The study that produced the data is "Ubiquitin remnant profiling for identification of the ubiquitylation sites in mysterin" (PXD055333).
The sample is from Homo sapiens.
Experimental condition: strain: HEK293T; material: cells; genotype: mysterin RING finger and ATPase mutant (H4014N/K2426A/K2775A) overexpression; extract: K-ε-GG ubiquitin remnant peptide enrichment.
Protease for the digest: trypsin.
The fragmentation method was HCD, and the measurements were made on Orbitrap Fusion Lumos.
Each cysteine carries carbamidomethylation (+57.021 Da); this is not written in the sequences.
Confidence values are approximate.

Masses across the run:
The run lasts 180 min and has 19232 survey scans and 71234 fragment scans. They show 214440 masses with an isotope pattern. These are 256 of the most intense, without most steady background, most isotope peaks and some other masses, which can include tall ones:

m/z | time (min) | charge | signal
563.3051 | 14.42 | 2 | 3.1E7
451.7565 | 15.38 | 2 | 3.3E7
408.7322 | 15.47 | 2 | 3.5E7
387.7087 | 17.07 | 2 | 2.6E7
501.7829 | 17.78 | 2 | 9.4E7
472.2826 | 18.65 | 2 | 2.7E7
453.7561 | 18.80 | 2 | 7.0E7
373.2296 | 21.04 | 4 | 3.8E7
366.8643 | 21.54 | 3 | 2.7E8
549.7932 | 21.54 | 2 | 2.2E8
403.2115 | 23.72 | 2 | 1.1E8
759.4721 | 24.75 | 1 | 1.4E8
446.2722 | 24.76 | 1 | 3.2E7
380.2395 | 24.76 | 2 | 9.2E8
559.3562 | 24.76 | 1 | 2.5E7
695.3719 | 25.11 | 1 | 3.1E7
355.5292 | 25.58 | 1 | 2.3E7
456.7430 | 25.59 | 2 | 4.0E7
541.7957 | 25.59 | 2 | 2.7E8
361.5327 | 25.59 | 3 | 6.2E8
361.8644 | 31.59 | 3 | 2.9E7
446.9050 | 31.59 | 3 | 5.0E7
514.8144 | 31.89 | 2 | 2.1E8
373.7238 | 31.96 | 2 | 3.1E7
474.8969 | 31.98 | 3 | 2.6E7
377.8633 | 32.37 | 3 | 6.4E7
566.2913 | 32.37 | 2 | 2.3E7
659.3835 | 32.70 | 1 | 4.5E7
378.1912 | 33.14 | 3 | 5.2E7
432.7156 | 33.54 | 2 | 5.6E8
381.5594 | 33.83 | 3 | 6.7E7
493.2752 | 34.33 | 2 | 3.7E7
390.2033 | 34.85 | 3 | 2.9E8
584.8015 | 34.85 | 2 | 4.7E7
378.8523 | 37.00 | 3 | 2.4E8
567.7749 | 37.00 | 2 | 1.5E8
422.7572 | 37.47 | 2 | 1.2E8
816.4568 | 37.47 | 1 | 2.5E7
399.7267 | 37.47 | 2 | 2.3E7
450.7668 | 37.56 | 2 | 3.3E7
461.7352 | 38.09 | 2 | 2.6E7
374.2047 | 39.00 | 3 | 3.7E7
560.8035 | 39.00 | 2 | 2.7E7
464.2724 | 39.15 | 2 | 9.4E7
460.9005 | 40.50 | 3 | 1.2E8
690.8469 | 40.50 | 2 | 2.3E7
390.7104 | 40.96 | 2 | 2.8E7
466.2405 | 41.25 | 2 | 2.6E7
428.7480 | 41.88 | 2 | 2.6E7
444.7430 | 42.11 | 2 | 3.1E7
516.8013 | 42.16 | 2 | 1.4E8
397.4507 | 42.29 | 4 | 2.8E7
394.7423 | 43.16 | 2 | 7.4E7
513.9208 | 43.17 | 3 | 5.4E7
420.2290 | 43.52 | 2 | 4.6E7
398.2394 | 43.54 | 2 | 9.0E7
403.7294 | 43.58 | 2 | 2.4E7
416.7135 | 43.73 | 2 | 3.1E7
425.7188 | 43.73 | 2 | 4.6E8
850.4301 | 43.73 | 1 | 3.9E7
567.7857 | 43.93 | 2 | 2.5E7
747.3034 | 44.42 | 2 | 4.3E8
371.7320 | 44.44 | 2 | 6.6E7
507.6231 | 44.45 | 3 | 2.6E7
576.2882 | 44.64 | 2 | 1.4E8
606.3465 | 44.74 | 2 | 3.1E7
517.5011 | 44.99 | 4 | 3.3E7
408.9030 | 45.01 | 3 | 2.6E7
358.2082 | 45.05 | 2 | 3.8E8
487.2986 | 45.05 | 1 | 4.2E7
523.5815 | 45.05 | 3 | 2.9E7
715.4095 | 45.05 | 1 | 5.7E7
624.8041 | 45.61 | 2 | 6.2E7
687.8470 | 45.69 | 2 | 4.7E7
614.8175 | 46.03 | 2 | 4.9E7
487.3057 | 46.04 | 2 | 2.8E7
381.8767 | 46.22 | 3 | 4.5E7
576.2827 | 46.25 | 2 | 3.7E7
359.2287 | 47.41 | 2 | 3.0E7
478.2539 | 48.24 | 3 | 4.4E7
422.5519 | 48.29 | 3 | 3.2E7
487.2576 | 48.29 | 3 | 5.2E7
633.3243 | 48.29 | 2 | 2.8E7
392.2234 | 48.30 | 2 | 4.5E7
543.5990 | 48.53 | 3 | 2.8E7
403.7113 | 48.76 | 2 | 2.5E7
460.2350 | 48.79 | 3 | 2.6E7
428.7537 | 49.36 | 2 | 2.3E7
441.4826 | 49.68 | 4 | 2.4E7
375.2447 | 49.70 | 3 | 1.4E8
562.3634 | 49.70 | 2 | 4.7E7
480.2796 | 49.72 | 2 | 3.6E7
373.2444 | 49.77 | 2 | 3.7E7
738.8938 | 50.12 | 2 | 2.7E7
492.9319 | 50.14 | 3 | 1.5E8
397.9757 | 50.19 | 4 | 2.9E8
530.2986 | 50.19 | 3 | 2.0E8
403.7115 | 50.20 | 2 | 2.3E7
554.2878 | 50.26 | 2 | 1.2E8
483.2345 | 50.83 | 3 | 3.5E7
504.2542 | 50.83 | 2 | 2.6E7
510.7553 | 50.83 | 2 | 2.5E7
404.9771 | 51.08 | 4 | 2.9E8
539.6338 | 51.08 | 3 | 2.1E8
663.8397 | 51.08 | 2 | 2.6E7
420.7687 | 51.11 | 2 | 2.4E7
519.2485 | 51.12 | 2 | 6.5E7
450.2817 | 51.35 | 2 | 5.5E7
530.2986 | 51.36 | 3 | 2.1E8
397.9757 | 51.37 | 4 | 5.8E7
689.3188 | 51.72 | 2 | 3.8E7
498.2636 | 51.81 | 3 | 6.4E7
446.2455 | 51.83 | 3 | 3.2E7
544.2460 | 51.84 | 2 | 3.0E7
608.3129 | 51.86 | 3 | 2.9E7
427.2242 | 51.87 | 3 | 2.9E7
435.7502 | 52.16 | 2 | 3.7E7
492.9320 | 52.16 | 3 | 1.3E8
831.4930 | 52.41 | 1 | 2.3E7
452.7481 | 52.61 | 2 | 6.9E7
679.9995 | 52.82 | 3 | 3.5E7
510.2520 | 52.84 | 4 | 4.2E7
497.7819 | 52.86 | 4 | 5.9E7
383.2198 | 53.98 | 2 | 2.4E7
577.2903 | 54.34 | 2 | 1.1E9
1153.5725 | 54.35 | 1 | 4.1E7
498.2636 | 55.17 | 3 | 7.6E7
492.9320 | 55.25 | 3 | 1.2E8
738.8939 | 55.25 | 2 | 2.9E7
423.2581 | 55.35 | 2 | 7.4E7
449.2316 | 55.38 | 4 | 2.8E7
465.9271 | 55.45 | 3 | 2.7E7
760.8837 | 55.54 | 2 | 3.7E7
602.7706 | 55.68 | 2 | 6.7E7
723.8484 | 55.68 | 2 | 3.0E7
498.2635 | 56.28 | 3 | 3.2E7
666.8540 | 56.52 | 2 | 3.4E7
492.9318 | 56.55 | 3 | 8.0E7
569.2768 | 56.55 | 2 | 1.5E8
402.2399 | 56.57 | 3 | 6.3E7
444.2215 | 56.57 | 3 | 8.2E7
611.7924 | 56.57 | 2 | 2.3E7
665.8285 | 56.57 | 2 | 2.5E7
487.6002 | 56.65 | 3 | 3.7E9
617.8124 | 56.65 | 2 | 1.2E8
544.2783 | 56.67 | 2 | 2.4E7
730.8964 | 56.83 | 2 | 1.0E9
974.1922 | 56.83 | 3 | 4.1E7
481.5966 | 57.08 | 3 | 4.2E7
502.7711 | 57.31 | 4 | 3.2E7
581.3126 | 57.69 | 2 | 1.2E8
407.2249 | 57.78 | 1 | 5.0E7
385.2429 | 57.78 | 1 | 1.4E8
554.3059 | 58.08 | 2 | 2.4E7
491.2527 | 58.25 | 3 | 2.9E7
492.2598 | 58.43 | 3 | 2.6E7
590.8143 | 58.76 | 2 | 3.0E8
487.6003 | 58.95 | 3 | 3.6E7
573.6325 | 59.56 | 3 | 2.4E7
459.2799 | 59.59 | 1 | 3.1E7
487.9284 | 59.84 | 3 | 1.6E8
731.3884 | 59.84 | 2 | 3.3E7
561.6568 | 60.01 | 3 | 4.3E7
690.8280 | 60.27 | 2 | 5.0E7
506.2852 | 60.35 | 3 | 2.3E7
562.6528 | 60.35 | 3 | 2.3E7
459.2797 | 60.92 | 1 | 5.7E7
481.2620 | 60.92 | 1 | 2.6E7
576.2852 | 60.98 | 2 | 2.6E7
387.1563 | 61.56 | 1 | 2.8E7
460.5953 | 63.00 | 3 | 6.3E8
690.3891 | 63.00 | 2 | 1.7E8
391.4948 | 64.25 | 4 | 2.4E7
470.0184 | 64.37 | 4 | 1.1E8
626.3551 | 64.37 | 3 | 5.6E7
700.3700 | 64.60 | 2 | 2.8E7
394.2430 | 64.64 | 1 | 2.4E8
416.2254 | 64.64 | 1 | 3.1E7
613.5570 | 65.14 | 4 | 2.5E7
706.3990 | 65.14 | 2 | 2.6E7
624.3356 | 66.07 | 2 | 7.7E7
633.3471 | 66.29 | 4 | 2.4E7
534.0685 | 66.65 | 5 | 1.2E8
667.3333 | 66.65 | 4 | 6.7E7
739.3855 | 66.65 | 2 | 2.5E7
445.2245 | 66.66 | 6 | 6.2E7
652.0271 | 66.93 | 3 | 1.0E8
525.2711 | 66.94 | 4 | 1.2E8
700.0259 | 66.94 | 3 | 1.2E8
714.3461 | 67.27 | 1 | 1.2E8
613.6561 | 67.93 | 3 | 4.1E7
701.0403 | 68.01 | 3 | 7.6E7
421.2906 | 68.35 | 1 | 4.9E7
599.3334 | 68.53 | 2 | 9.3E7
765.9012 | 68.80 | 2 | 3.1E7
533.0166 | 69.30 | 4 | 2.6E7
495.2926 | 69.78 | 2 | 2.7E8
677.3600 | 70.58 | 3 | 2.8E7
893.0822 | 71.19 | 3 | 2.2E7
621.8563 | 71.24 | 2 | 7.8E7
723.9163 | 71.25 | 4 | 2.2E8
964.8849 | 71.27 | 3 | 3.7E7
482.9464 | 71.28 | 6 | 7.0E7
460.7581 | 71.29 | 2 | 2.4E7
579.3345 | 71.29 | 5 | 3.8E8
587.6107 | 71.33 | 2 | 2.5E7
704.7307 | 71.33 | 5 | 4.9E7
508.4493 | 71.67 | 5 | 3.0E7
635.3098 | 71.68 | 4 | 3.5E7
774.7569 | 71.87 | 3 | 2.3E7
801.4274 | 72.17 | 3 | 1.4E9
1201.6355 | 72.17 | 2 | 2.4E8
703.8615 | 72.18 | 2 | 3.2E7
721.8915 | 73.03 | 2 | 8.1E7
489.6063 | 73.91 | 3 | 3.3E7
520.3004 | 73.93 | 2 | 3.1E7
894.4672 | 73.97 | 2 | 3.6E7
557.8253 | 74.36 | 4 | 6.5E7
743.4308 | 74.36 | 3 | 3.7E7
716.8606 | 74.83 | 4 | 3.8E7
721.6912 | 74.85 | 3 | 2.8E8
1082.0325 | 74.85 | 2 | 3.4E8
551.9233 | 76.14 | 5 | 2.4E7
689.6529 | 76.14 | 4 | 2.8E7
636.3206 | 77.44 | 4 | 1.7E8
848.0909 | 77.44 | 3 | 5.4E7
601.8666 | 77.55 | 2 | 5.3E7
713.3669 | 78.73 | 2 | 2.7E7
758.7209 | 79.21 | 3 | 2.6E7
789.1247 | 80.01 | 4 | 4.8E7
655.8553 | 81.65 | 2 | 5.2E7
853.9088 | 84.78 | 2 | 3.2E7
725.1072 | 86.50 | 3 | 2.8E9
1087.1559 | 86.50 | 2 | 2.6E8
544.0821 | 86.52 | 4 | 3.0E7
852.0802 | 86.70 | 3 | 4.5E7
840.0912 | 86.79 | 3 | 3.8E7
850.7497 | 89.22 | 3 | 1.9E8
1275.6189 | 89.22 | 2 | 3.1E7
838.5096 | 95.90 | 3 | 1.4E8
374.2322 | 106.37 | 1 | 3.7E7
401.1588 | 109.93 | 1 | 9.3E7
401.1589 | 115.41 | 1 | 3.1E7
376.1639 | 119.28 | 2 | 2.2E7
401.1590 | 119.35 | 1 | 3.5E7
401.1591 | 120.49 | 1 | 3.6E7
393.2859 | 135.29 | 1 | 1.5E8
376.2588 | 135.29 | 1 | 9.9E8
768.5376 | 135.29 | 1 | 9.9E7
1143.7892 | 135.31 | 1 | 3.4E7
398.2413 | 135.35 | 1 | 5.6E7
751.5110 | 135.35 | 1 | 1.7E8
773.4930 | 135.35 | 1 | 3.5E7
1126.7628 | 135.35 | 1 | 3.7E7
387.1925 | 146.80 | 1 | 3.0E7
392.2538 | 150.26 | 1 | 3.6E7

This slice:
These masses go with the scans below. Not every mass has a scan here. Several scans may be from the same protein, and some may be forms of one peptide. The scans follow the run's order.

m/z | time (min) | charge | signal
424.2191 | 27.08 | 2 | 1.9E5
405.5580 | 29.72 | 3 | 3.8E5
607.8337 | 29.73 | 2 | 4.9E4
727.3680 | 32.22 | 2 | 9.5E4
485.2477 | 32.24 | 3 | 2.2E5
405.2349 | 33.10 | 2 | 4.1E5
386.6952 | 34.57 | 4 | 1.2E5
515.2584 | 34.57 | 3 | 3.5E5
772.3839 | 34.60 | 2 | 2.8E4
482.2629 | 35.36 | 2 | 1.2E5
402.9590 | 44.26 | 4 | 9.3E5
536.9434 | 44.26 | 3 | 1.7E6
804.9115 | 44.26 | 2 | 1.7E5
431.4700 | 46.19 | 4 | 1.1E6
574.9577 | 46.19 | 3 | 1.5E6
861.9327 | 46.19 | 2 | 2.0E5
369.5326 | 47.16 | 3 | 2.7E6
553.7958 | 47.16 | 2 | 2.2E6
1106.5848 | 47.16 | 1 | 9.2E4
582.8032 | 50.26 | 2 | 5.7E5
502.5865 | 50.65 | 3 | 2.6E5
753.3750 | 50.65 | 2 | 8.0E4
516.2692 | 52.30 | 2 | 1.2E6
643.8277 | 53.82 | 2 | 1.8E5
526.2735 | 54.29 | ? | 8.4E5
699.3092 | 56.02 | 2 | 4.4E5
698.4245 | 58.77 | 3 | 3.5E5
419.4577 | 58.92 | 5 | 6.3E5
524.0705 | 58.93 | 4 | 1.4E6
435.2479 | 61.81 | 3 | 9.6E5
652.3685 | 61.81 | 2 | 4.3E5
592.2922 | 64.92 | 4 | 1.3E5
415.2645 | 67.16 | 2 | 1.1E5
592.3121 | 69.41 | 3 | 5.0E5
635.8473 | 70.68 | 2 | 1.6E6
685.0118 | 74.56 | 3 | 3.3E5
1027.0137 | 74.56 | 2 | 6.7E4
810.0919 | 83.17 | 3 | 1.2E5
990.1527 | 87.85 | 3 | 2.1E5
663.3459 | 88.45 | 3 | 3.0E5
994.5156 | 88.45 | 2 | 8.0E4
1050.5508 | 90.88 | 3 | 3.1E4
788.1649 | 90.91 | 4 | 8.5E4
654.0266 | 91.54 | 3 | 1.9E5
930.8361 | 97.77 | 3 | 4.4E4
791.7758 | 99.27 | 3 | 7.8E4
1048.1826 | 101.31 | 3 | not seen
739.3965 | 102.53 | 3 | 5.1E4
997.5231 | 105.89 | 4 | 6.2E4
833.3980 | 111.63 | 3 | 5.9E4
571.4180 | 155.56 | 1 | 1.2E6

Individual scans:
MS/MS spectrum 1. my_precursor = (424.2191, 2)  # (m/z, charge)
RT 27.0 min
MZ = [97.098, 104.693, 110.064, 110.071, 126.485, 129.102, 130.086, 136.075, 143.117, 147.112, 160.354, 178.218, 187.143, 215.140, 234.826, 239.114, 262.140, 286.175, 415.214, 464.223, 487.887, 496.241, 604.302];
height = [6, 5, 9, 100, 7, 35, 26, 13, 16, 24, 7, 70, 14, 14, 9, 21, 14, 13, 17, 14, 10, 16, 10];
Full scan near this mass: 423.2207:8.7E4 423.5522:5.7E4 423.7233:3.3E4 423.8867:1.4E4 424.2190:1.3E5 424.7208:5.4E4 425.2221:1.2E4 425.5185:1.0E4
Assigned peaks: y1+ at 147.112, y2+ at 262.140, y4+ at 496.241, b2+ at 239.114, y1-H2O+ at 129.102, y1-NH3+ at 130.086, p-H2O++ at 415.214, TL-CO internal at 187.143, TL internal at 215.140, TLA internal at 286.175, imm H at 110.071, imm Y at 136.075
Best hit: HTLAYDK
Confidence in the match: favoured

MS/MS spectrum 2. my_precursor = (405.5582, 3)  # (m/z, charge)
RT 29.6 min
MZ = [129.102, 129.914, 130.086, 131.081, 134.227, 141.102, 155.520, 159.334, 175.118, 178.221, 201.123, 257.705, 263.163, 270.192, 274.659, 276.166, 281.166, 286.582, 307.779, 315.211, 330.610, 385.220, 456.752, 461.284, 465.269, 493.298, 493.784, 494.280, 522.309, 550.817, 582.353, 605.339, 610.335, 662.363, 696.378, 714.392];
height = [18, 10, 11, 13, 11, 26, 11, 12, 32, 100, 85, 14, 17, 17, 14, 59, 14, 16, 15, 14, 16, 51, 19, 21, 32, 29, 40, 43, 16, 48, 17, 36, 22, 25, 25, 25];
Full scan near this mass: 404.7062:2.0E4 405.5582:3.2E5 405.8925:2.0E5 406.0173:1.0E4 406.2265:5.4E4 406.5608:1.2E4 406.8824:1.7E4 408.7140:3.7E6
Assigned peaks: y1+ at 175.118, y2+ at 276.166, y4+ at 605.339, y5+ at 662.363, y8++ at 493.784, b3+ at 385.220, b6+ at 610.335, a2+ at 201.123
Best hit: DLRPAGSK(gg)TR
Confidence in the match: secure

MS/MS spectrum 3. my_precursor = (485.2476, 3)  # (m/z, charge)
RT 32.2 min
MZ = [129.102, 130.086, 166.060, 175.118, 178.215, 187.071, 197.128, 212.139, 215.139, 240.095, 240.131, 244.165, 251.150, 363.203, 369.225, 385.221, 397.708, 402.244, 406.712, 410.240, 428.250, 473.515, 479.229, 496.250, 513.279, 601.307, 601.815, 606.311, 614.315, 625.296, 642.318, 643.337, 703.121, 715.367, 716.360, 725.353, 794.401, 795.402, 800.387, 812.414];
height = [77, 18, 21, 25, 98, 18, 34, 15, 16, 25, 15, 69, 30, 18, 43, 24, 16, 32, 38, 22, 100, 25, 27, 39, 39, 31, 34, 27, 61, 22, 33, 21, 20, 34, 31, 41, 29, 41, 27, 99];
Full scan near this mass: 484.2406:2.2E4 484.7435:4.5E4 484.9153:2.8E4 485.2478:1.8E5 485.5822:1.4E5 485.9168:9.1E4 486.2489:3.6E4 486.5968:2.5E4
Assigned peaks: y2+ at 244.165, y4+ at 428.250, y6+ at 614.315, y7+ at 715.367, y8+ at 812.414, y8++ at 406.712, b3+ at 385.221, b4+ at 513.279, b5+ at 642.318, y1-H2O+ at 129.102, y1-NH3+ at 130.086, y4-H2O+ at 410.240, y8-H2O+ at 794.401, y8-H2O++ at 397.708, b4-NH3+ at 496.250, b5-NH3+ at 625.296, GE internal at 187.071
Best hit: KQQQEPTGEPSPK
Confidence in the match: secure

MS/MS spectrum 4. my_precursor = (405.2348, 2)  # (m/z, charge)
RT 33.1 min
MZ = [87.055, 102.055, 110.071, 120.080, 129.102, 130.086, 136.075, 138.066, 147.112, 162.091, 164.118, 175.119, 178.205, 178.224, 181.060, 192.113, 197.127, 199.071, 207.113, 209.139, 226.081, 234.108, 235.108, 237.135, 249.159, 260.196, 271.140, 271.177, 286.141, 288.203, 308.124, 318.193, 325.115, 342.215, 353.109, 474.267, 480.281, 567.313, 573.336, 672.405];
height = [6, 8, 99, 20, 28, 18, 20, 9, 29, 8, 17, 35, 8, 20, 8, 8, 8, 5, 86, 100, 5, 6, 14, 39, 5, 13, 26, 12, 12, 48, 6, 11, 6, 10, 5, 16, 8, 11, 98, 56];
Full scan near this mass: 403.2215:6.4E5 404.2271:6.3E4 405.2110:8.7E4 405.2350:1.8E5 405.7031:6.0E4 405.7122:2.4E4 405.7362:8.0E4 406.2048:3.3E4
Assigned peaks: y1+ at 175.119, y2+ at 288.203, y4+ at 474.267, y5+ at 573.336, y6+ at 672.405, b2+ at 237.135, y2-NH3+ at 271.177, b3-H2O+ at 318.193, a2+ at 209.139, VGE internal at 286.141, imm E at 102.055, imm H at 110.071
Best hit: HVVGEIR
Confidence in the match: probable

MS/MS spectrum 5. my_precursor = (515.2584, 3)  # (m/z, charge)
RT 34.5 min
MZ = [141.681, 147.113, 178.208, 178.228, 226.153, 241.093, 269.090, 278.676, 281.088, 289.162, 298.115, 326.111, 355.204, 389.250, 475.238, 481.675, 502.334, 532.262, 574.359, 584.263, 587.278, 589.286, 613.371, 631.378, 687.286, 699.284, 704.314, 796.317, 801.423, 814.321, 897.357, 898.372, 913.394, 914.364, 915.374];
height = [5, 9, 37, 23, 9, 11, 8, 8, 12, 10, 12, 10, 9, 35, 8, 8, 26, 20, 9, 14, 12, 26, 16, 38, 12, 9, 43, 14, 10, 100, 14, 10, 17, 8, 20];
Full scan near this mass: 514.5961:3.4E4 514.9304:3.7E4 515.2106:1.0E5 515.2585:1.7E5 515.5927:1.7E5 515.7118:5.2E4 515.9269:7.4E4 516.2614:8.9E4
Assigned peaks: y1+ at 147.113, y2+ at 389.250, y3+ at 502.334, y4+ at 631.378, b2+ at 226.153, b3+ at 355.204, b5+ at 584.263, b6+ at 699.284, b7+ at 814.321, b8+ at 913.394, y4-H2O+ at 613.371, b7-H2O+ at 796.317
Best hit: KPENDDDVEIK(gg)K
Confidence in the match: secure

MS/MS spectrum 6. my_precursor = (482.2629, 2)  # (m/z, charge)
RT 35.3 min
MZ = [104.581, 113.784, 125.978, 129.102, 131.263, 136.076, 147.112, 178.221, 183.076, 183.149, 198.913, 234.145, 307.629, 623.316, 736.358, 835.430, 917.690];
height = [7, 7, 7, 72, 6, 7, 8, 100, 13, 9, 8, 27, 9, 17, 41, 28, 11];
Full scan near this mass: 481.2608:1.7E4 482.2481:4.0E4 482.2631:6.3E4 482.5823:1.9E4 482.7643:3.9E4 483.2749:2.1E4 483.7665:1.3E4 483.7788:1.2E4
Assigned peaks: y1+ at 147.112, y2+ at 234.145, y6+ at 736.358, y7+ at 835.430, y1-H2O+ at 129.102
Best hit: KVMELESK
Confidence in the match: probable

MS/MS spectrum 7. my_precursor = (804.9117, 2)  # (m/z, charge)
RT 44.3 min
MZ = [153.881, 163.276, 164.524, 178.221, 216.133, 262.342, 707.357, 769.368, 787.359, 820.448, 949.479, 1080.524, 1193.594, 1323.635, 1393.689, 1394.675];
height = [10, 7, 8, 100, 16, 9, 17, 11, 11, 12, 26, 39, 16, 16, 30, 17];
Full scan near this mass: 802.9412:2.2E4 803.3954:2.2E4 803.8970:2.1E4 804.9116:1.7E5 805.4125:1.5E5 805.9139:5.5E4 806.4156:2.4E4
Assigned peaks: y6+ at 707.357, y7+ at 820.448, y8+ at 949.479, y9+ at 1080.524, y10+ at 1193.594, y12+ at 1393.689, b2+ at 216.133
Best hit: SKAELMEISEDKTK
Confidence in the match: probable

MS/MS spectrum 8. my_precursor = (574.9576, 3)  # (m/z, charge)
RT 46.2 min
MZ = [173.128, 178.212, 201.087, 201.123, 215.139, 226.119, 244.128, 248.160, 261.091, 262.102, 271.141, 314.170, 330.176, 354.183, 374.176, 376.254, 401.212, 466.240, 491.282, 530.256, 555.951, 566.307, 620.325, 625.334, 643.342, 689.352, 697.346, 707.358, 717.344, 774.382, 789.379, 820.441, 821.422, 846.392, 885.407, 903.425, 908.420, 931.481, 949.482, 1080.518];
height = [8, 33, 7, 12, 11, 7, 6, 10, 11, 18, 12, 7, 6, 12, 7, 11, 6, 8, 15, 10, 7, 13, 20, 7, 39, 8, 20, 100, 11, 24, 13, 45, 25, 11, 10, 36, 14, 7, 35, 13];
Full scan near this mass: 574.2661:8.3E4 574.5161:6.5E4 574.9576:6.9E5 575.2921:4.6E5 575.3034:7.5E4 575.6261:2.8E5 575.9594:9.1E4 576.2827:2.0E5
Relative to scan 7, the neutral mass is about 114.04 Da heavier. The peaks in common include that scan's y6+, y7+, y8+ and y9+. Moved by the same mass: that scan's b2+ to 330.176.
Assigned peaks: y2+ at 248.160, y3+ at 376.254, y4+ at 491.282, y5+ at 620.325, y6+ at 707.358, y6++ at 354.183, y7+ at 820.441, y8+ at 949.482, y9+ at 1080.518, y12++ at 697.346, b2+ at 330.176, b3+ at 401.212, b4+ at 530.256, b5+ at 643.342, b6+ at 774.382, b7+ at 903.425, y6-H2O+ at 689.352, y8-H2O+ at 931.481, y8-H2O++ at 466.240, b5-H2O+ at 625.334, b7-H2O+ at 885.407, IS-CO internal at 173.128, AE internal at 201.087, IS internal at 201.123, DK internal at 244.128, ME internal at 261.091, AEL internal at 314.170, ELM internal at 374.176
Best hit: SK(gg)AELMEISEDKTK
Confidence in the match: secure

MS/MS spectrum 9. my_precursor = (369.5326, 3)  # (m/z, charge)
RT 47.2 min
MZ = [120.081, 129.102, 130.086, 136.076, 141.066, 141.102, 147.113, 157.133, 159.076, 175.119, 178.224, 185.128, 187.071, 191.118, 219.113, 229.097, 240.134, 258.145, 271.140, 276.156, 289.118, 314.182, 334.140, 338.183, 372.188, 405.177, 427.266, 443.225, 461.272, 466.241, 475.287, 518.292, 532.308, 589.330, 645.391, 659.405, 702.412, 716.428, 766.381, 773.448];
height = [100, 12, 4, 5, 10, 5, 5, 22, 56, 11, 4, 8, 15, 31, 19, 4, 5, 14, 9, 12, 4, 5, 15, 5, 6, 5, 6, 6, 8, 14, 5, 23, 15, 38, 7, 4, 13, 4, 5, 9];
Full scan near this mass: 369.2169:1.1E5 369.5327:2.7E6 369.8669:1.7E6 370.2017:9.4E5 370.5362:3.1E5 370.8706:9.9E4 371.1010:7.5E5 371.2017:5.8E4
Assigned peaks: y1+ at 147.113, y2+ at 276.156, y3+ at 518.292, y4+ at 589.330, y5+ at 702.412, y6+ at 773.448, b2+ at 187.071, b3+ at 334.140, b4+ at 405.177, y1-H2O+ at 129.102, y1-NH3+ at 130.086, y2-H2O+ at 258.145, a2+ at 159.076, AL-CO internal at 157.133, AL internal at 185.128, AF-CO internal at 191.118, AF internal at 219.113, AK(gg) internal at 314.182, K(gg)E internal at 372.188, LAK(gg) internal at 427.266, AK(gg)E internal at 443.225, imm F at 120.081
Best hit: DAFALAK(gg)EK
Confidence in the match: secure

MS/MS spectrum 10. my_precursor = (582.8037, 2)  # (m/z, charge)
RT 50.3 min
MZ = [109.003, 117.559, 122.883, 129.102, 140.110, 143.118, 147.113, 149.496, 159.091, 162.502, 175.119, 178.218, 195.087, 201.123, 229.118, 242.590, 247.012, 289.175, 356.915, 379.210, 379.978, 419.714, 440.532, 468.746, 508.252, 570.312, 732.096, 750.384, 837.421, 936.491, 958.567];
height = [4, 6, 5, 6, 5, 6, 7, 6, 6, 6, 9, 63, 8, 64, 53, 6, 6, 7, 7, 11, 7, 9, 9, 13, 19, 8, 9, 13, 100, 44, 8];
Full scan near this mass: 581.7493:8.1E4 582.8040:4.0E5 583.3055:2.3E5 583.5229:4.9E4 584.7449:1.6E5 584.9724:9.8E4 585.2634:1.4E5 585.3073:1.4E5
Assigned peaks: y1+ at 175.119, y3+ at 379.210, y4+ at 508.252, y5+ at 750.384, y6+ at 837.421, y7+ at 936.491, y7++ at 468.746, b2+ at 229.118, a2+ at 201.123
Best hit: DLVSK(gg)EGFR
Confidence in the match: secure

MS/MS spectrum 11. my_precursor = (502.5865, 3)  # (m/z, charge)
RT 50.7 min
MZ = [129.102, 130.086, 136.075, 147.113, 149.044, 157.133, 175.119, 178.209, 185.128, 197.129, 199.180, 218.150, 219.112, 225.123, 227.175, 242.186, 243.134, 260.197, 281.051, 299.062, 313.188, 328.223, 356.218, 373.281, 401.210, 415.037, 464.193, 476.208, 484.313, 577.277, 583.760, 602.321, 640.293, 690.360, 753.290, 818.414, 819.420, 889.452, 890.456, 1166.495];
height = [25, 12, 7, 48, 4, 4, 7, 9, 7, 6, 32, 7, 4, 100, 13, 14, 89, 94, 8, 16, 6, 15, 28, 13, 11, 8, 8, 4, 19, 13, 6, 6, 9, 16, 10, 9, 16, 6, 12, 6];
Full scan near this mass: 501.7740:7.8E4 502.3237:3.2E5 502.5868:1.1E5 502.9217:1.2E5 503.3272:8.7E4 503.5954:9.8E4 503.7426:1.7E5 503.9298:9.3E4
Assigned peaks: y1+ at 147.113, y2+ at 218.150, y6+ at 753.290, y9+ at 1166.495, y10++ at 640.293, b2+ at 227.175, y1-H2O+ at 129.102, y1-NH3+ at 130.086, a2+ at 199.180
Best hit: LLLGNK(gg)CDMEAK
Confidence in the match: probable

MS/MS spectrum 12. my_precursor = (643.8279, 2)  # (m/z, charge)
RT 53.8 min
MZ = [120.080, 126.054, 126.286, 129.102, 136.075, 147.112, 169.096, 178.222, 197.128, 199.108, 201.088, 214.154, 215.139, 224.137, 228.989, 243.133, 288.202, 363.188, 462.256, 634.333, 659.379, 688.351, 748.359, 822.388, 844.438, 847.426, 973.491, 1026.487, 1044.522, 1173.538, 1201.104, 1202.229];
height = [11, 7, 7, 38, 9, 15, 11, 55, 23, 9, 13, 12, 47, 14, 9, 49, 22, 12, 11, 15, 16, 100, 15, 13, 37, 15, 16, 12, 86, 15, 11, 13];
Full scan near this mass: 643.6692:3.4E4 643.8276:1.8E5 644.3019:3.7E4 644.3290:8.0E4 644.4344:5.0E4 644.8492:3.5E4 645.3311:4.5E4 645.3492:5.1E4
Assigned peaks: y1+ at 147.112, y3+ at 363.188, y4+ at 462.256, y6+ at 688.351, y8+ at 844.438, y9+ at 973.491, y10+ at 1044.522, b2+ at 243.133, y1-H2O+ at 129.102, a2+ at 215.139, VP internal at 197.128, EA internal at 201.088
Best hit: LEAEGVPEVSEK
Confidence in the match: secure

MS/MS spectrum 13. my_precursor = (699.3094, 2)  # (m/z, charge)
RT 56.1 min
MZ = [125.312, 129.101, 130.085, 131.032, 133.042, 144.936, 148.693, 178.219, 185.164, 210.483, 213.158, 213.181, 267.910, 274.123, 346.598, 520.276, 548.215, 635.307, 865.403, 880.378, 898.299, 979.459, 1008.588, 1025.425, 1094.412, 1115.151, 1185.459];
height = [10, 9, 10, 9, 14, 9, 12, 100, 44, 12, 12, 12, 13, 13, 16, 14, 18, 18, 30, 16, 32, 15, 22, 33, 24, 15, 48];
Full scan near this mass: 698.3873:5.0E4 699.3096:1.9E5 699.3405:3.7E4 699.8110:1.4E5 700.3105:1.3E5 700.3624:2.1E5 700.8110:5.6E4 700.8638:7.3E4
Assigned peaks: y4+ at 520.276, y5+ at 635.307, y7+ at 865.403, y8+ at 1025.425, y9+ at 1185.459, b2+ at 213.158, y1-H2O+ at 129.101, y1-NH3+ at 130.085, a2+ at 185.164, imm C(cam) at 133.042
Best hit: VICCTEDMLEK
Confidence in the match: secure

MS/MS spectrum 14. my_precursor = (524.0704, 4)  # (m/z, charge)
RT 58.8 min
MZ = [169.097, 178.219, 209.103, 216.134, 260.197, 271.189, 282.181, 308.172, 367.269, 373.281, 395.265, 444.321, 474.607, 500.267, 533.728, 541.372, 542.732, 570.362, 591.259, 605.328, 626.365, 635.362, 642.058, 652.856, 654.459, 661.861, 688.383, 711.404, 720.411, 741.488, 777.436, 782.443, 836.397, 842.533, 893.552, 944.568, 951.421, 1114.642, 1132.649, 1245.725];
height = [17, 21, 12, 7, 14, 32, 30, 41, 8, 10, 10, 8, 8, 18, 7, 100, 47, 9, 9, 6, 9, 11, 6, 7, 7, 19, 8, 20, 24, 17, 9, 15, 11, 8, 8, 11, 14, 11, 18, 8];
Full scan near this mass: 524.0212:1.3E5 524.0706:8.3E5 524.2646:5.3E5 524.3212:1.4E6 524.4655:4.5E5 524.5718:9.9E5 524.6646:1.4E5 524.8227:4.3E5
Assigned peaks: y2+ at 260.197, y3+ at 373.281, y4+ at 444.321, y5+ at 541.372, y5++ at 271.189, y6+ at 654.459, y7+ at 741.488, y8+ at 842.533, y17++ at 893.552, b3+ at 308.172, b12++ at 626.365, b14++ at 720.411, b14-H2O++ at 711.404, PA internal at 169.097, AH internal at 209.103, IPA internal at 282.181, IPAI internal at 395.265
Best hit: VAHPIRPKPPSATSIPAILK
Confidence in the match: probable

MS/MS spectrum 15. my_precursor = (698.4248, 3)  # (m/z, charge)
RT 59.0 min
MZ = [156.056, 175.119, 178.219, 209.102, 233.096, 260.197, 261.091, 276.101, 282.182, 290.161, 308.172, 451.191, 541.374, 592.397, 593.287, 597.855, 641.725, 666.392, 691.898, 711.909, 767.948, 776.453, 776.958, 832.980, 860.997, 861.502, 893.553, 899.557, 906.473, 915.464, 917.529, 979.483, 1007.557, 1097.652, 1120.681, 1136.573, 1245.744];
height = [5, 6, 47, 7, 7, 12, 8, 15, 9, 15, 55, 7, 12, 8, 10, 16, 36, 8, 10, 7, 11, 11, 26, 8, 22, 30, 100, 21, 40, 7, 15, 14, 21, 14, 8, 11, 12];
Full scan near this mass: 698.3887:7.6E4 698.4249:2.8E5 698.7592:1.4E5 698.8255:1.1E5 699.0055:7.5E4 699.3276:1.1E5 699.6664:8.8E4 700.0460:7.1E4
Same neutral mass as scan 14, in a different charge state and at about the same time. Recurring here: that scan's b3+, y2+, y5+ and y17++.
Assigned peaks: y2+ at 260.197, y5+ at 541.374, y11+ at 1097.652, y12++ at 597.855, y17++ at 893.553, y18+++ at 641.725, b3+ at 308.172, b8+ at 899.557, b15++ at 776.958, b17++ at 860.997, b18++ at 917.529, b3-H2O+ at 290.161, b14-NH3++ at 711.909, b15-H2O++ at 767.948, AH internal at 209.102, IPA internal at 282.182, PIRPK internal at 592.397, b17++ isotope at 861.502
Best hit: VAHPIRPKPPSATSIPAILK
Confidence in the match: probable

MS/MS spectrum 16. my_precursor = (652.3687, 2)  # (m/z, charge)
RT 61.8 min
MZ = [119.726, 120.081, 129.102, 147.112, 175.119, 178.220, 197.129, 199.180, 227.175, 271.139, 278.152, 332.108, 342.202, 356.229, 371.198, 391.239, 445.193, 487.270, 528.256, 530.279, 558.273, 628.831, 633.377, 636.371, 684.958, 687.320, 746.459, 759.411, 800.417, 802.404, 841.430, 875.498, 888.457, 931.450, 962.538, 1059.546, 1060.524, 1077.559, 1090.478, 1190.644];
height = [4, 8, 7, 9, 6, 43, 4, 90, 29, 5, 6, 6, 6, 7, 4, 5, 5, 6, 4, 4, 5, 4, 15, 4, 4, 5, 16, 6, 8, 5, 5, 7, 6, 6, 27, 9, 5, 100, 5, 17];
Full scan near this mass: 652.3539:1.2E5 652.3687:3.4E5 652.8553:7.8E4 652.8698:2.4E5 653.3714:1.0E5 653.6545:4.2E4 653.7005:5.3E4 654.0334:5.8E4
Assigned peaks: y1+ at 147.112, y2+ at 278.152, y3+ at 391.239, y4+ at 633.377, y5+ at 746.459, y6+ at 875.498, y7+ at 962.538, y8+ at 1077.559, y9+ at 1190.644, b2+ at 227.175, b3+ at 342.202, b5+ at 558.273, y1-H2O+ at 129.102, y8-H2O+ at 1059.546, y8-NH3+ at 1060.524, y8-H2O++ at 530.279, a2+ at 199.180, DSE internal at 332.108, IK(gg) internal at 356.229, LDSE internal at 445.193, K(gg)IM internal at 487.270
Best hit: LLDSEIK(gg)IMK
Confidence in the match: secure

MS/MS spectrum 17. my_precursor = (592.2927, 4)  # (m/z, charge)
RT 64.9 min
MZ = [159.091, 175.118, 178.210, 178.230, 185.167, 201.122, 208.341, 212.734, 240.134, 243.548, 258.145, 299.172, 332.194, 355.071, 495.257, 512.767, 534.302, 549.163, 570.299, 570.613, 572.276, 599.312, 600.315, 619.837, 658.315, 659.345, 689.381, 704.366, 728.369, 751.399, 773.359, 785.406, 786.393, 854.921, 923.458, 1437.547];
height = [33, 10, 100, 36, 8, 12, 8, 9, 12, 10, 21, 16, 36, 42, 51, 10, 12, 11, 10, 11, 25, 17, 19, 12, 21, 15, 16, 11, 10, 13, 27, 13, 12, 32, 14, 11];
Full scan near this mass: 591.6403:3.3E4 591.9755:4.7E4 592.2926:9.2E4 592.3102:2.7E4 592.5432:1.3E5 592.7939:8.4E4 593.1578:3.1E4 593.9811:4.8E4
Assigned peaks: y3+ at 332.194, y4+ at 495.257, y5+ at 658.315, y6+ at 773.359, b4+ at 599.312, b5+ at 785.406, b9++ at 659.345, b12++ at 854.921, y2-NH3+ at 258.145, b7-H2O++ at 512.767, imm W at 159.091
Best hit: K(gg)VEQWKEKFFEDYYGQK
Confidence in the match: favoured
Alternative assignments: KVEQWKEK(gg)FFEDYYGQK, outside chance

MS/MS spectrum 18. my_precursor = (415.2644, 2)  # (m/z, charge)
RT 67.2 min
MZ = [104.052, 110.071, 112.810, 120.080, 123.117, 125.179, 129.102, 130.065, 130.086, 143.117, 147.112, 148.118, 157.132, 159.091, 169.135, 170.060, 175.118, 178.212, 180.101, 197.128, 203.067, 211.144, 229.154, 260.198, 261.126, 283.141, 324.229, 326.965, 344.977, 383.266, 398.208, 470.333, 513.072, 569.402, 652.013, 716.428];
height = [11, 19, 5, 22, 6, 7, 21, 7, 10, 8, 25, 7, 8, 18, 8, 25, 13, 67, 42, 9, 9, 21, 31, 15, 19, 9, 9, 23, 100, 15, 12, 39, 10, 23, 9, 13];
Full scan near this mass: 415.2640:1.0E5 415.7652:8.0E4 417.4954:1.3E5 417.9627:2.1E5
Assigned peaks: y1+ at 147.112, y2+ at 260.198, y4+ at 470.333, y5+ at 569.402, b2+ at 261.126, y1-H2O+ at 129.102, y1-NH3+ at 130.086, b2-CH4SO+ at 197.128, p-CH4SO++ at 383.266, PLL internal at 324.229, imm M at 104.052, y1+ isotope at 148.118
Best hit: LM(ox)VPLLK
Confidence in the match: probable

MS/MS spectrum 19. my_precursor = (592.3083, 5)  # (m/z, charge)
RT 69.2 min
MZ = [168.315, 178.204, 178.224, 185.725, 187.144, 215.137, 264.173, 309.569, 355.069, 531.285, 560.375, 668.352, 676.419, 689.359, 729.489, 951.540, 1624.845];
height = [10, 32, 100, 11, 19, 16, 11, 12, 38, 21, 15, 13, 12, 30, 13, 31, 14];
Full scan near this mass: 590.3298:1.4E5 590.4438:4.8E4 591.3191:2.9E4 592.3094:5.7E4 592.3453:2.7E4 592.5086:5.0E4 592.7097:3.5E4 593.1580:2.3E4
Assigned peaks: none
Best hit: unassigned

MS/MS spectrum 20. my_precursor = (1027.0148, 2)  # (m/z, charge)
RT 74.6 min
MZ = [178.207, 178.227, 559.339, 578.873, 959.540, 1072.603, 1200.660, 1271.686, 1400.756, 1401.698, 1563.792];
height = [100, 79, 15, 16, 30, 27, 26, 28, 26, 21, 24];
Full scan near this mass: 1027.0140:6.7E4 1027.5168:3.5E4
Assigned peaks: y7+ at 959.540, y8+ at 1072.603, y9+ at 1200.660, y10+ at 1271.686, y11+ at 1400.756, y12+ at 1563.792
Best hit: DSISSYEAQITALK(gg)QER
Confidence in the match: probable

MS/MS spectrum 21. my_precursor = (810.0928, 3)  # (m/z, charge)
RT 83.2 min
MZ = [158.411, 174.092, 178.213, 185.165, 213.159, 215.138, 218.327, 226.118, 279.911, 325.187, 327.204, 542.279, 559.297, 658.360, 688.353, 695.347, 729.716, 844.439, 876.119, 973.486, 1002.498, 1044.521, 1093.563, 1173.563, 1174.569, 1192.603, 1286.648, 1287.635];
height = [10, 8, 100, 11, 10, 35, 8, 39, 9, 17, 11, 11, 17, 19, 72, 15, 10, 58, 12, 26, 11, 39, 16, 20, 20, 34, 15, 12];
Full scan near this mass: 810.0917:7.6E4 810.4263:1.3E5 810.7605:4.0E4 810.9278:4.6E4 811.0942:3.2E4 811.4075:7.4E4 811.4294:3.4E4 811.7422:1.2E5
Relative to scan 12, the neutral mass is about 1141.62 Da heavier. Recurring here: that scan's y6+, y8+, y9+ and y10+.
Assigned peaks: y6+ at 688.353, y8+ at 844.439, y9+ at 973.486, y10+ at 1044.521, y11+ at 1173.563, y12+ at 1286.648, y19++ at 1093.563, a2+ at 215.138, PQ internal at 226.118, PQV internal at 325.187, PQVSFV internal at 658.360, y11+ isotope at 1174.569
Best hit: ELPQVSFVK(gg)LEAEGVPEVSEK
Confidence in the match: probable

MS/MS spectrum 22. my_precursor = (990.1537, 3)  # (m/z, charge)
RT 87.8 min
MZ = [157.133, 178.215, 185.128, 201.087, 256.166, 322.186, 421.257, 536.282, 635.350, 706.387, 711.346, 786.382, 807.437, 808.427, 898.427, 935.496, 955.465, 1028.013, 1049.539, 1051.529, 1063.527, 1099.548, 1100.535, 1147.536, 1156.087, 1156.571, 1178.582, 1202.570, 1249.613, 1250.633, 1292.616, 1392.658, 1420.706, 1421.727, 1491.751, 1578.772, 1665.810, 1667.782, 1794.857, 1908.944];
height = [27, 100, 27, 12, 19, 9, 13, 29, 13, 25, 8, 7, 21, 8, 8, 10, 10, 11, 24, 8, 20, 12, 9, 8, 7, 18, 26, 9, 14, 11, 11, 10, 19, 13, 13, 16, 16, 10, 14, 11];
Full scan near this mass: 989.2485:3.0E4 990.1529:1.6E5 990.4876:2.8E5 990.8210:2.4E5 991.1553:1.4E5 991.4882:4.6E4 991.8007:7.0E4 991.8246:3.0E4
Assigned peaks: y2+ at 322.186, y3+ at 421.257, y4+ at 536.282, y5+ at 635.350, y6+ at 706.387, y7+ at 807.437, y8+ at 935.496, y9+ at 1049.539, y10+ at 1178.582, y11+ at 1420.706, y12+ at 1491.751, y13+ at 1578.772, y14+ at 1665.810, y15+ at 1794.857, y17++ at 1028.013, y18++ at 1063.527, y20++ at 1156.087, y22++ at 1292.616, y24++ at 1392.658, b2+ at 185.128, b3+ at 256.166, y20-NH3++ at 1147.536, b11-H2O+ at 1156.571, a2+ at 157.133, AE internal at 201.087
Best hit: ALAESWNAAFLESSAK(gg)ENQTAVDVFR
Confidence in the match: secure

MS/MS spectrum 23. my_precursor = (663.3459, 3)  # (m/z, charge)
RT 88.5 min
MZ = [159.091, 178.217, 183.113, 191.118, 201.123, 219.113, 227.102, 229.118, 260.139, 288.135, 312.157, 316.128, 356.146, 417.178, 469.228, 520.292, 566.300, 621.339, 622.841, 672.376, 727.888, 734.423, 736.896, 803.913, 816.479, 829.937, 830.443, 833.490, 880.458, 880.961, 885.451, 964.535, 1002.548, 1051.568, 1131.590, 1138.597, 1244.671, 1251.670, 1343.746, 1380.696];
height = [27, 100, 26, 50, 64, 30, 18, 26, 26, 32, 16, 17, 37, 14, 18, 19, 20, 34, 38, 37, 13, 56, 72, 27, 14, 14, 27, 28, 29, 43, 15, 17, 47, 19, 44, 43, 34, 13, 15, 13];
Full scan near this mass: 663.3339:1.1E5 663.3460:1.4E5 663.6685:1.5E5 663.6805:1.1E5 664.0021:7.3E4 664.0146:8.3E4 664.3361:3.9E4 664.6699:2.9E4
Assigned peaks: y7+ at 816.479, y9+ at 1002.548, y10+ at 1131.590, y10++ at 566.300, y11+ at 1244.671, y11++ at 622.841, y12+ at 1343.746, y12++ at 672.376, y13++ at 736.896, y14++ at 829.937, y15++ at 880.458, b2+ at 229.118, y13-H2O++ at 727.888, b3-H2O+ at 312.157, a2+ at 201.123, TW-CO internal at 260.139, TW internal at 288.135, WE internal at 316.128, TWE internal at 417.178, imm W at 159.091, y14++ isotope at 830.443, y15++ isotope at 880.961
Best hit: EVTWEVLEGEVEKEALK
Confidence in the match: secure

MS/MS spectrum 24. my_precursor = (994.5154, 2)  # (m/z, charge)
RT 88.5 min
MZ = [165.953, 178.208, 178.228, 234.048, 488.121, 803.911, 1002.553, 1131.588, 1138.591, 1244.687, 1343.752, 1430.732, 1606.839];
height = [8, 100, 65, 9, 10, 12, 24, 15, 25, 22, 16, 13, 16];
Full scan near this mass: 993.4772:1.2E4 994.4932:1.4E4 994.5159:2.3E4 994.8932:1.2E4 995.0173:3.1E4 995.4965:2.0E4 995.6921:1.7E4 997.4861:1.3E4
The same neutral mass as scan 23, in a different charge state and at about the same time. The peaks in common include scan 23's y9+, y10+, y11+ and y12+.
Assigned peaks: y9+ at 1002.553, y10+ at 1131.588, y11+ at 1244.687, y12+ at 1343.752
Best hit: EVTWEVLEGEVEKEALK
Confidence in the match: probable

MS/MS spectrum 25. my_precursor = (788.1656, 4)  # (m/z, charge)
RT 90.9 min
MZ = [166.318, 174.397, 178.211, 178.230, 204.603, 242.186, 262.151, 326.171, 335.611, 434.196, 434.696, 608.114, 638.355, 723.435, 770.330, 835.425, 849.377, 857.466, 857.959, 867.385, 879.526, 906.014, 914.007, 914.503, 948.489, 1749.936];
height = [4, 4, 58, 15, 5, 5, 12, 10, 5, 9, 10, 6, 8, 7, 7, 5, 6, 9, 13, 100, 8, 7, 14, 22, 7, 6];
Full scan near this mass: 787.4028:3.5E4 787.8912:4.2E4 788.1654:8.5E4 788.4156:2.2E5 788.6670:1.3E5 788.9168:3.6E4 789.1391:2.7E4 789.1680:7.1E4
Assigned peaks: y2+ at 262.151, y6+ at 770.330, y7+ at 867.385, y7++ at 434.196, b2+ at 242.186, b7+ at 723.435, b9+ at 879.526, b15++ at 857.466, b16++ at 914.007, y7-H2O+ at 849.377, y7++ isotope at 434.696, b16++ isotope at 914.503
Best hit: LKPGDLVGVNK(gg)DSYLILETLPTEYDSR
Confidence in the match: probable

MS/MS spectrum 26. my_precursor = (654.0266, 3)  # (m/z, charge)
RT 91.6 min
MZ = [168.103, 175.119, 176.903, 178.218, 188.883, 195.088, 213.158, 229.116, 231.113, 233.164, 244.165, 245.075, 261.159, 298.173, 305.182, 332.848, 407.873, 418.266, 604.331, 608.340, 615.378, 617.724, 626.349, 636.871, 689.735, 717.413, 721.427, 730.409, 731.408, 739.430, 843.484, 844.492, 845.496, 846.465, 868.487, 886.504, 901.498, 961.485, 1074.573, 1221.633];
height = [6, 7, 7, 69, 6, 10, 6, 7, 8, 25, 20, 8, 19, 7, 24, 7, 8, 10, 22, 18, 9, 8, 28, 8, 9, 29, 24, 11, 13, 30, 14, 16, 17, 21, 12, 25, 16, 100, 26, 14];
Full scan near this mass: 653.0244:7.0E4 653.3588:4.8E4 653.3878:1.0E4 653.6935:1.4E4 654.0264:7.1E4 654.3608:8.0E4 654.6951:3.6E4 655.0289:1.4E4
Assigned peaks: y3+ at 305.182, y4+ at 418.266, y6+ at 604.331, y7+ at 717.413, y8+ at 846.465, y9+ at 961.485, y10+ at 1074.573, y11+ at 1221.633, b6+ at 626.349, b7+ at 739.430, b8+ at 886.504, b6-H2O+ at 608.340, b7-H2O+ at 721.427, b8-H2O+ at 868.487, IF-CO internal at 233.164, DE internal at 245.075, IF internal at 261.159
Best hit: EKAPSIIFIDELDAIGTK
Confidence in the match: secure

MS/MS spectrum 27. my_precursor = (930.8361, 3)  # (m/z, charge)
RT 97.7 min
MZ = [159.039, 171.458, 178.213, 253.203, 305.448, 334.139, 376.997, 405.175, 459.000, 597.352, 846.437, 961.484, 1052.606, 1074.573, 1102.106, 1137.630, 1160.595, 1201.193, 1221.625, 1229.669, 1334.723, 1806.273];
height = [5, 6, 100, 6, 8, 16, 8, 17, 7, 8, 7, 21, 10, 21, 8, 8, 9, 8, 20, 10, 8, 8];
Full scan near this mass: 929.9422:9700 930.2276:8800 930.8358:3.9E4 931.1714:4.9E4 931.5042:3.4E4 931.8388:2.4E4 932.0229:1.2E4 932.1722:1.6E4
Compared with scan 26, the neutral mass is about 830.43 Da heavier. The peaks in common include scan 26's y9+, y10+ and y11+.
Assigned peaks: y9+ at 961.484, y10+ at 1074.573, y11+ at 1221.625, y12+ at 1334.723, b3+ at 334.139, b4+ at 405.175, b8+ at 846.437
Best hit: DAFALAKEK(gg)APSIIFIDELDAIGTK
Confidence in the match: favoured
Alternative assignments: DAFALAK(gg)EKAPSIIFIDELDAIGTK, outside chance

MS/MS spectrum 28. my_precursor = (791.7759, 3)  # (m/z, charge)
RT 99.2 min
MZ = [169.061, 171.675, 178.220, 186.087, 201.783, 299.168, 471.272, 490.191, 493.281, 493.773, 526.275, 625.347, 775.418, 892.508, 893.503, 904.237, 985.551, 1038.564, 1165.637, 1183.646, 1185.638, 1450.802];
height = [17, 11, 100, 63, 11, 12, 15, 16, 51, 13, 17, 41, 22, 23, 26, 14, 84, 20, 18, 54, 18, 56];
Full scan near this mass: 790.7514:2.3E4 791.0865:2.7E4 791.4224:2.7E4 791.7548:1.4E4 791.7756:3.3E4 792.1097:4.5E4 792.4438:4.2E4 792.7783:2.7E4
Assigned peaks: y6+ at 775.418, y8+ at 985.551, y8++ at 493.281, y10+ at 1183.646, y13+ at 1450.802, b2+ at 186.087, b3+ at 299.168, y10-H2O+ at 1165.637, b2-NH3+ at 169.061, PWK(gg) internal at 526.275, PWK(gg)V internal at 625.347
Best hit: ANIPWK(gg)VPGLPTPIENMILR
Confidence in the match: probable

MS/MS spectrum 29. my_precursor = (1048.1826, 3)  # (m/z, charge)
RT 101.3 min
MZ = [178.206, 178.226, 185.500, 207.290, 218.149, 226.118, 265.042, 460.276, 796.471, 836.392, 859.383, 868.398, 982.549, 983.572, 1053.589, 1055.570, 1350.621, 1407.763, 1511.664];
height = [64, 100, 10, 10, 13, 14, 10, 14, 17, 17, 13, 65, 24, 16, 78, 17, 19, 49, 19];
Assigned peaks: y2+ at 218.149, y4+ at 460.276, y12+ at 1350.621, y15++ at 868.398, b7+ at 796.471, b8+ at 982.549, b9+ at 1053.589, b12+ at 1407.763, y15-CH4SO++ at 836.392, y15-H2O++ at 859.383, PQ internal at 226.118
Best hit: SLLVVHFWAPWAPQCAQM(ox)NEVMAELAK
Confidence in the match: favoured
Alternative assignments: SLLVVHFWAPWAPQCAQMNEVM(ox)AELAK, outside chance

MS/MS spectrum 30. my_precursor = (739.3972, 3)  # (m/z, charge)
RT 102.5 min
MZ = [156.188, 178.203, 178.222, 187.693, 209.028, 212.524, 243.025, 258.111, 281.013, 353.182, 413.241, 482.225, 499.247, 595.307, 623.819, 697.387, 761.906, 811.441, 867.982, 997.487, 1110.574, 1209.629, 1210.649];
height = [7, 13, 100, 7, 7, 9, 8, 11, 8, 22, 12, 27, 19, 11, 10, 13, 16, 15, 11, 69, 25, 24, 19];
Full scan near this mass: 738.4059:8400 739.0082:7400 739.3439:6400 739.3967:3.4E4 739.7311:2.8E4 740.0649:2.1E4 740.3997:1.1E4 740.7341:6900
Assigned peaks: y7+ at 997.487, y7++ at 499.247, y8+ at 1110.574, y9+ at 1209.629, y11++ at 697.387, y12++ at 761.906, y13++ at 811.441, y14++ at 867.982, b3+ at 353.182, b4+ at 482.225, b5+ at 595.307, QE internal at 258.111, LVEA internal at 413.241
Best hit: (pyro)-QIQELVEAIVLPMNHK(gg)EK
Confidence in the match: favoured
Alternative assignments: (pyro)-QIQELVEAIVLPMNHKEK(gg), outside chance

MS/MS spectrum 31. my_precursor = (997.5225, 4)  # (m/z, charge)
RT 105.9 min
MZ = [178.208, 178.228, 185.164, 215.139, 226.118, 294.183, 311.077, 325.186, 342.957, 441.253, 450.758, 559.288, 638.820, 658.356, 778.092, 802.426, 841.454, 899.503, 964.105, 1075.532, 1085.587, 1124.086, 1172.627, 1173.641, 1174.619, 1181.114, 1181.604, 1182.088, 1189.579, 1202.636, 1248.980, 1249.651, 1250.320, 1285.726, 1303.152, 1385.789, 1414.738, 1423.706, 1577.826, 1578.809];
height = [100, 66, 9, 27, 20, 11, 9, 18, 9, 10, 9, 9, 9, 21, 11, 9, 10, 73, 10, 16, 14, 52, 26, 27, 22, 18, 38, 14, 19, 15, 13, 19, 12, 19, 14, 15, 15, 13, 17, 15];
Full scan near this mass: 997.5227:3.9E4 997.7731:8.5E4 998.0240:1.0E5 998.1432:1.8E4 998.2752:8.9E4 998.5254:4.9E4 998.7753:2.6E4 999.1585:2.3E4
Assigned peaks: y2+ at 294.183, y3+ at 441.253, y7+ at 899.503, y9+ at 1085.587, y10+ at 1172.627, y11+ at 1285.726, y12+ at 1414.738, y13+ at 1577.826, y19++ at 1124.086, y32+++ at 1248.980, a2+ at 215.139, PQV internal at 325.186, PQVSF internal at 559.288, PQVSFV internal at 658.356, y10+ isotope at 1173.641
Best hit: ELPQVSFVK(gg)LEAEGVPEVSEKYEISSVPTFLFFK
Confidence in the match: favoured
Alternative assignments: ELPQVSFVKLEAEGVPEVSEK(gg)YEISSVPTFLFFK, outside chance

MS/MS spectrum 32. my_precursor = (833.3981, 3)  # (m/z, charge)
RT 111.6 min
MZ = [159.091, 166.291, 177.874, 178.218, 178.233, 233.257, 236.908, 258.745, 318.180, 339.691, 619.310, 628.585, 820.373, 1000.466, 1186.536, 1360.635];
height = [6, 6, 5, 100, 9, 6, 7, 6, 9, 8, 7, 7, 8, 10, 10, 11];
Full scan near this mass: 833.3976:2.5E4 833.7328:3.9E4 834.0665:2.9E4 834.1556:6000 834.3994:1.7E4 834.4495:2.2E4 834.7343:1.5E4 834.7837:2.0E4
Assigned peaks: y8+ at 1000.466, y9+ at 1186.536, y11+ at 1360.635, b3+ at 318.180, y14-NH3++ at 820.373, imm W at 159.091
Best hit: FLGFFMVPAQSSWNYNFMGVR
Confidence in the match: uncertain

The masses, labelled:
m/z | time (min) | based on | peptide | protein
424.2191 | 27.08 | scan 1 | HTLAYDK (uncertain) | PRPF8, if the peptide is right
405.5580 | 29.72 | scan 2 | DLRPAGSK(gg)TR | TECR
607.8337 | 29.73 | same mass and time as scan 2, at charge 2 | DLRPAGSK(gg)TR | TECR
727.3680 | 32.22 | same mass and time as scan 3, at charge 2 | KQQQEPTGEPSPK | HMGA2
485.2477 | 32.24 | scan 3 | KQQQEPTGEPSPK | HMGA2
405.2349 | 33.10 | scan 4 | HVVGEIR | GALK1
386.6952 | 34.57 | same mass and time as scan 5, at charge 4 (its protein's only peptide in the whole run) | KPENDDDVEIK(gg)K | SLC39A6 (rests on one peptide)
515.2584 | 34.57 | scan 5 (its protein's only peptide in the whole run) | KPENDDDVEIK(gg)K | SLC39A6 (rests on one peptide)
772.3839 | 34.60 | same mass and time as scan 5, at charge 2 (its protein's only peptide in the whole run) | KPENDDDVEIK(gg)K | SLC39A6 (rests on one peptide)
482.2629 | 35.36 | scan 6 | KVMELESK | PAFAH1B1
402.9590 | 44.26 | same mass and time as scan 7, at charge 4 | SKAELMEISEDKTK | SSB
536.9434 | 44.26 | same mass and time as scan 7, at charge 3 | SKAELMEISEDKTK | SSB
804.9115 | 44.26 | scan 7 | SKAELMEISEDKTK | SSB
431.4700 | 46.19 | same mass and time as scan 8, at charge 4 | SK(gg)AELMEISEDKTK | SSB
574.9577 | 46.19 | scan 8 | SK(gg)AELMEISEDKTK | SSB
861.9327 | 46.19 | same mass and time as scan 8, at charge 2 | SK(gg)AELMEISEDKTK | SSB
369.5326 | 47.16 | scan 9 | DAFALAK(gg)EK | PSMC3
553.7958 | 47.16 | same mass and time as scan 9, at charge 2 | DAFALAK(gg)EK | PSMC3
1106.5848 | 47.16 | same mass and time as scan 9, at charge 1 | DAFALAK(gg)EK | PSMC3
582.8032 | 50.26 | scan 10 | DLVSK(gg)EGFR | GALK1
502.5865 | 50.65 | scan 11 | LLLGNK(gg)CDMEAK | RAB13
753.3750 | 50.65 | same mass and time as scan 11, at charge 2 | LLLGNK(gg)CDMEAK | RAB13
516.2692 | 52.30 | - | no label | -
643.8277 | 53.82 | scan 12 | LEAEGVPEVSEK | GLRX3
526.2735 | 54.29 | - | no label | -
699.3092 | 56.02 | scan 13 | VICCTEDMLEK | MRI1
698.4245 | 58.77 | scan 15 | VAHPIRPKPPSATSIPAILK | PRPF19
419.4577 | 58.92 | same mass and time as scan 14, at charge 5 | VAHPIRPKPPSATSIPAILK | PRPF19
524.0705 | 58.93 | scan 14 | VAHPIRPKPPSATSIPAILK | PRPF19
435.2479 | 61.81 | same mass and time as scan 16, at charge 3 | LLDSEIK(gg)IMK | PSMC3
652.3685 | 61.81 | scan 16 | LLDSEIK(gg)IMK | PSMC3
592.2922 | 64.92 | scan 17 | K(gg)VEQWKEKFFEDYYGQK (site uncertain) | ASXL1
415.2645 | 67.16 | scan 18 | LM(ox)VPLLK | IPO5 (or a close relative)
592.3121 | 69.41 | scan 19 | no label | -
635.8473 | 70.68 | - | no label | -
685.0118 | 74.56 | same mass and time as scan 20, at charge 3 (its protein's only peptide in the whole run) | DSISSYEAQITALK(gg)QER | RABEP2 (rests on one peptide)
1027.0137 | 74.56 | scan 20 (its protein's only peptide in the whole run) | DSISSYEAQITALK(gg)QER | RABEP2 (rests on one peptide)
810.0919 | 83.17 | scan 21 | ELPQVSFVK(gg)LEAEGVPEVSEK | GLRX3
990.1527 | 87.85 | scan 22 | ALAESWNAAFLESSAK(gg)ENQTAVDVFR | RHEB
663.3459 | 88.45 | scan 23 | EVTWEVLEGEVEKEALK | SSB
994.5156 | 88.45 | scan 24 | EVTWEVLEGEVEKEALK | SSB
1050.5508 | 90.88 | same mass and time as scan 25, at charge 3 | LKPGDLVGVNK(gg)DSYLILETLPTEYDSR | PSMC3
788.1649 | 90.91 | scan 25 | LKPGDLVGVNK(gg)DSYLILETLPTEYDSR | PSMC3
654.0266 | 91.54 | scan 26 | EKAPSIIFIDELDAIGTK | PSMC3
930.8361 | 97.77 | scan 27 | DAFALAKEK(gg)APSIIFIDELDAIGTK (site uncertain) | PSMC3
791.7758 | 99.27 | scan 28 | ANIPWK(gg)VPGLPTPIENMILR | PRPF8
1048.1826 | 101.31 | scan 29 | SLLVVHFWAPWAPQCAQM(ox)NEVMAELAK (site uncertain) | GLRX3
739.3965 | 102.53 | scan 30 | (pyro)-QIQELVEAIVLPMNHK(gg)EK (site uncertain) | PSMC3
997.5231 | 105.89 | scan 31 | ELPQVSFVK(gg)LEAEGVPEVSEKYEISSVPTFLFFK (site uncertain) | GLRX3
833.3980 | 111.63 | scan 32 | FLGFFMVPAQSSWNYNFMGVR (uncertain) | PRPF8, if the peptide is right
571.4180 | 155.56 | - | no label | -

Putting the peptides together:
- Scans 4 and 10: 2 peptides of Galactokinase (GALK1, P51570). These scans cover residues 268-276 and 280-286 of its 392 residues.
- Scans 7, 8, 23 and 24: 2 peptides of Lupus La protein (SSB, P05455). These scans cover residues 75-88 and 300-316 of its 408 residues.
- Scans 9, 16, 25, 26, 27 and 30: 6 peptides of 26S proteasome regulatory subunit 6A (PSMC3, P17980). These scans cover residues 47-56, 145-171, 194-211 and 270-294 of its 439 residues.
- Scans 12, 21, 29 and 31: 4 peptides of Glutaredoxin-3 (GLRX3, O76003). These scans cover residues 32-92 of its 335 residues.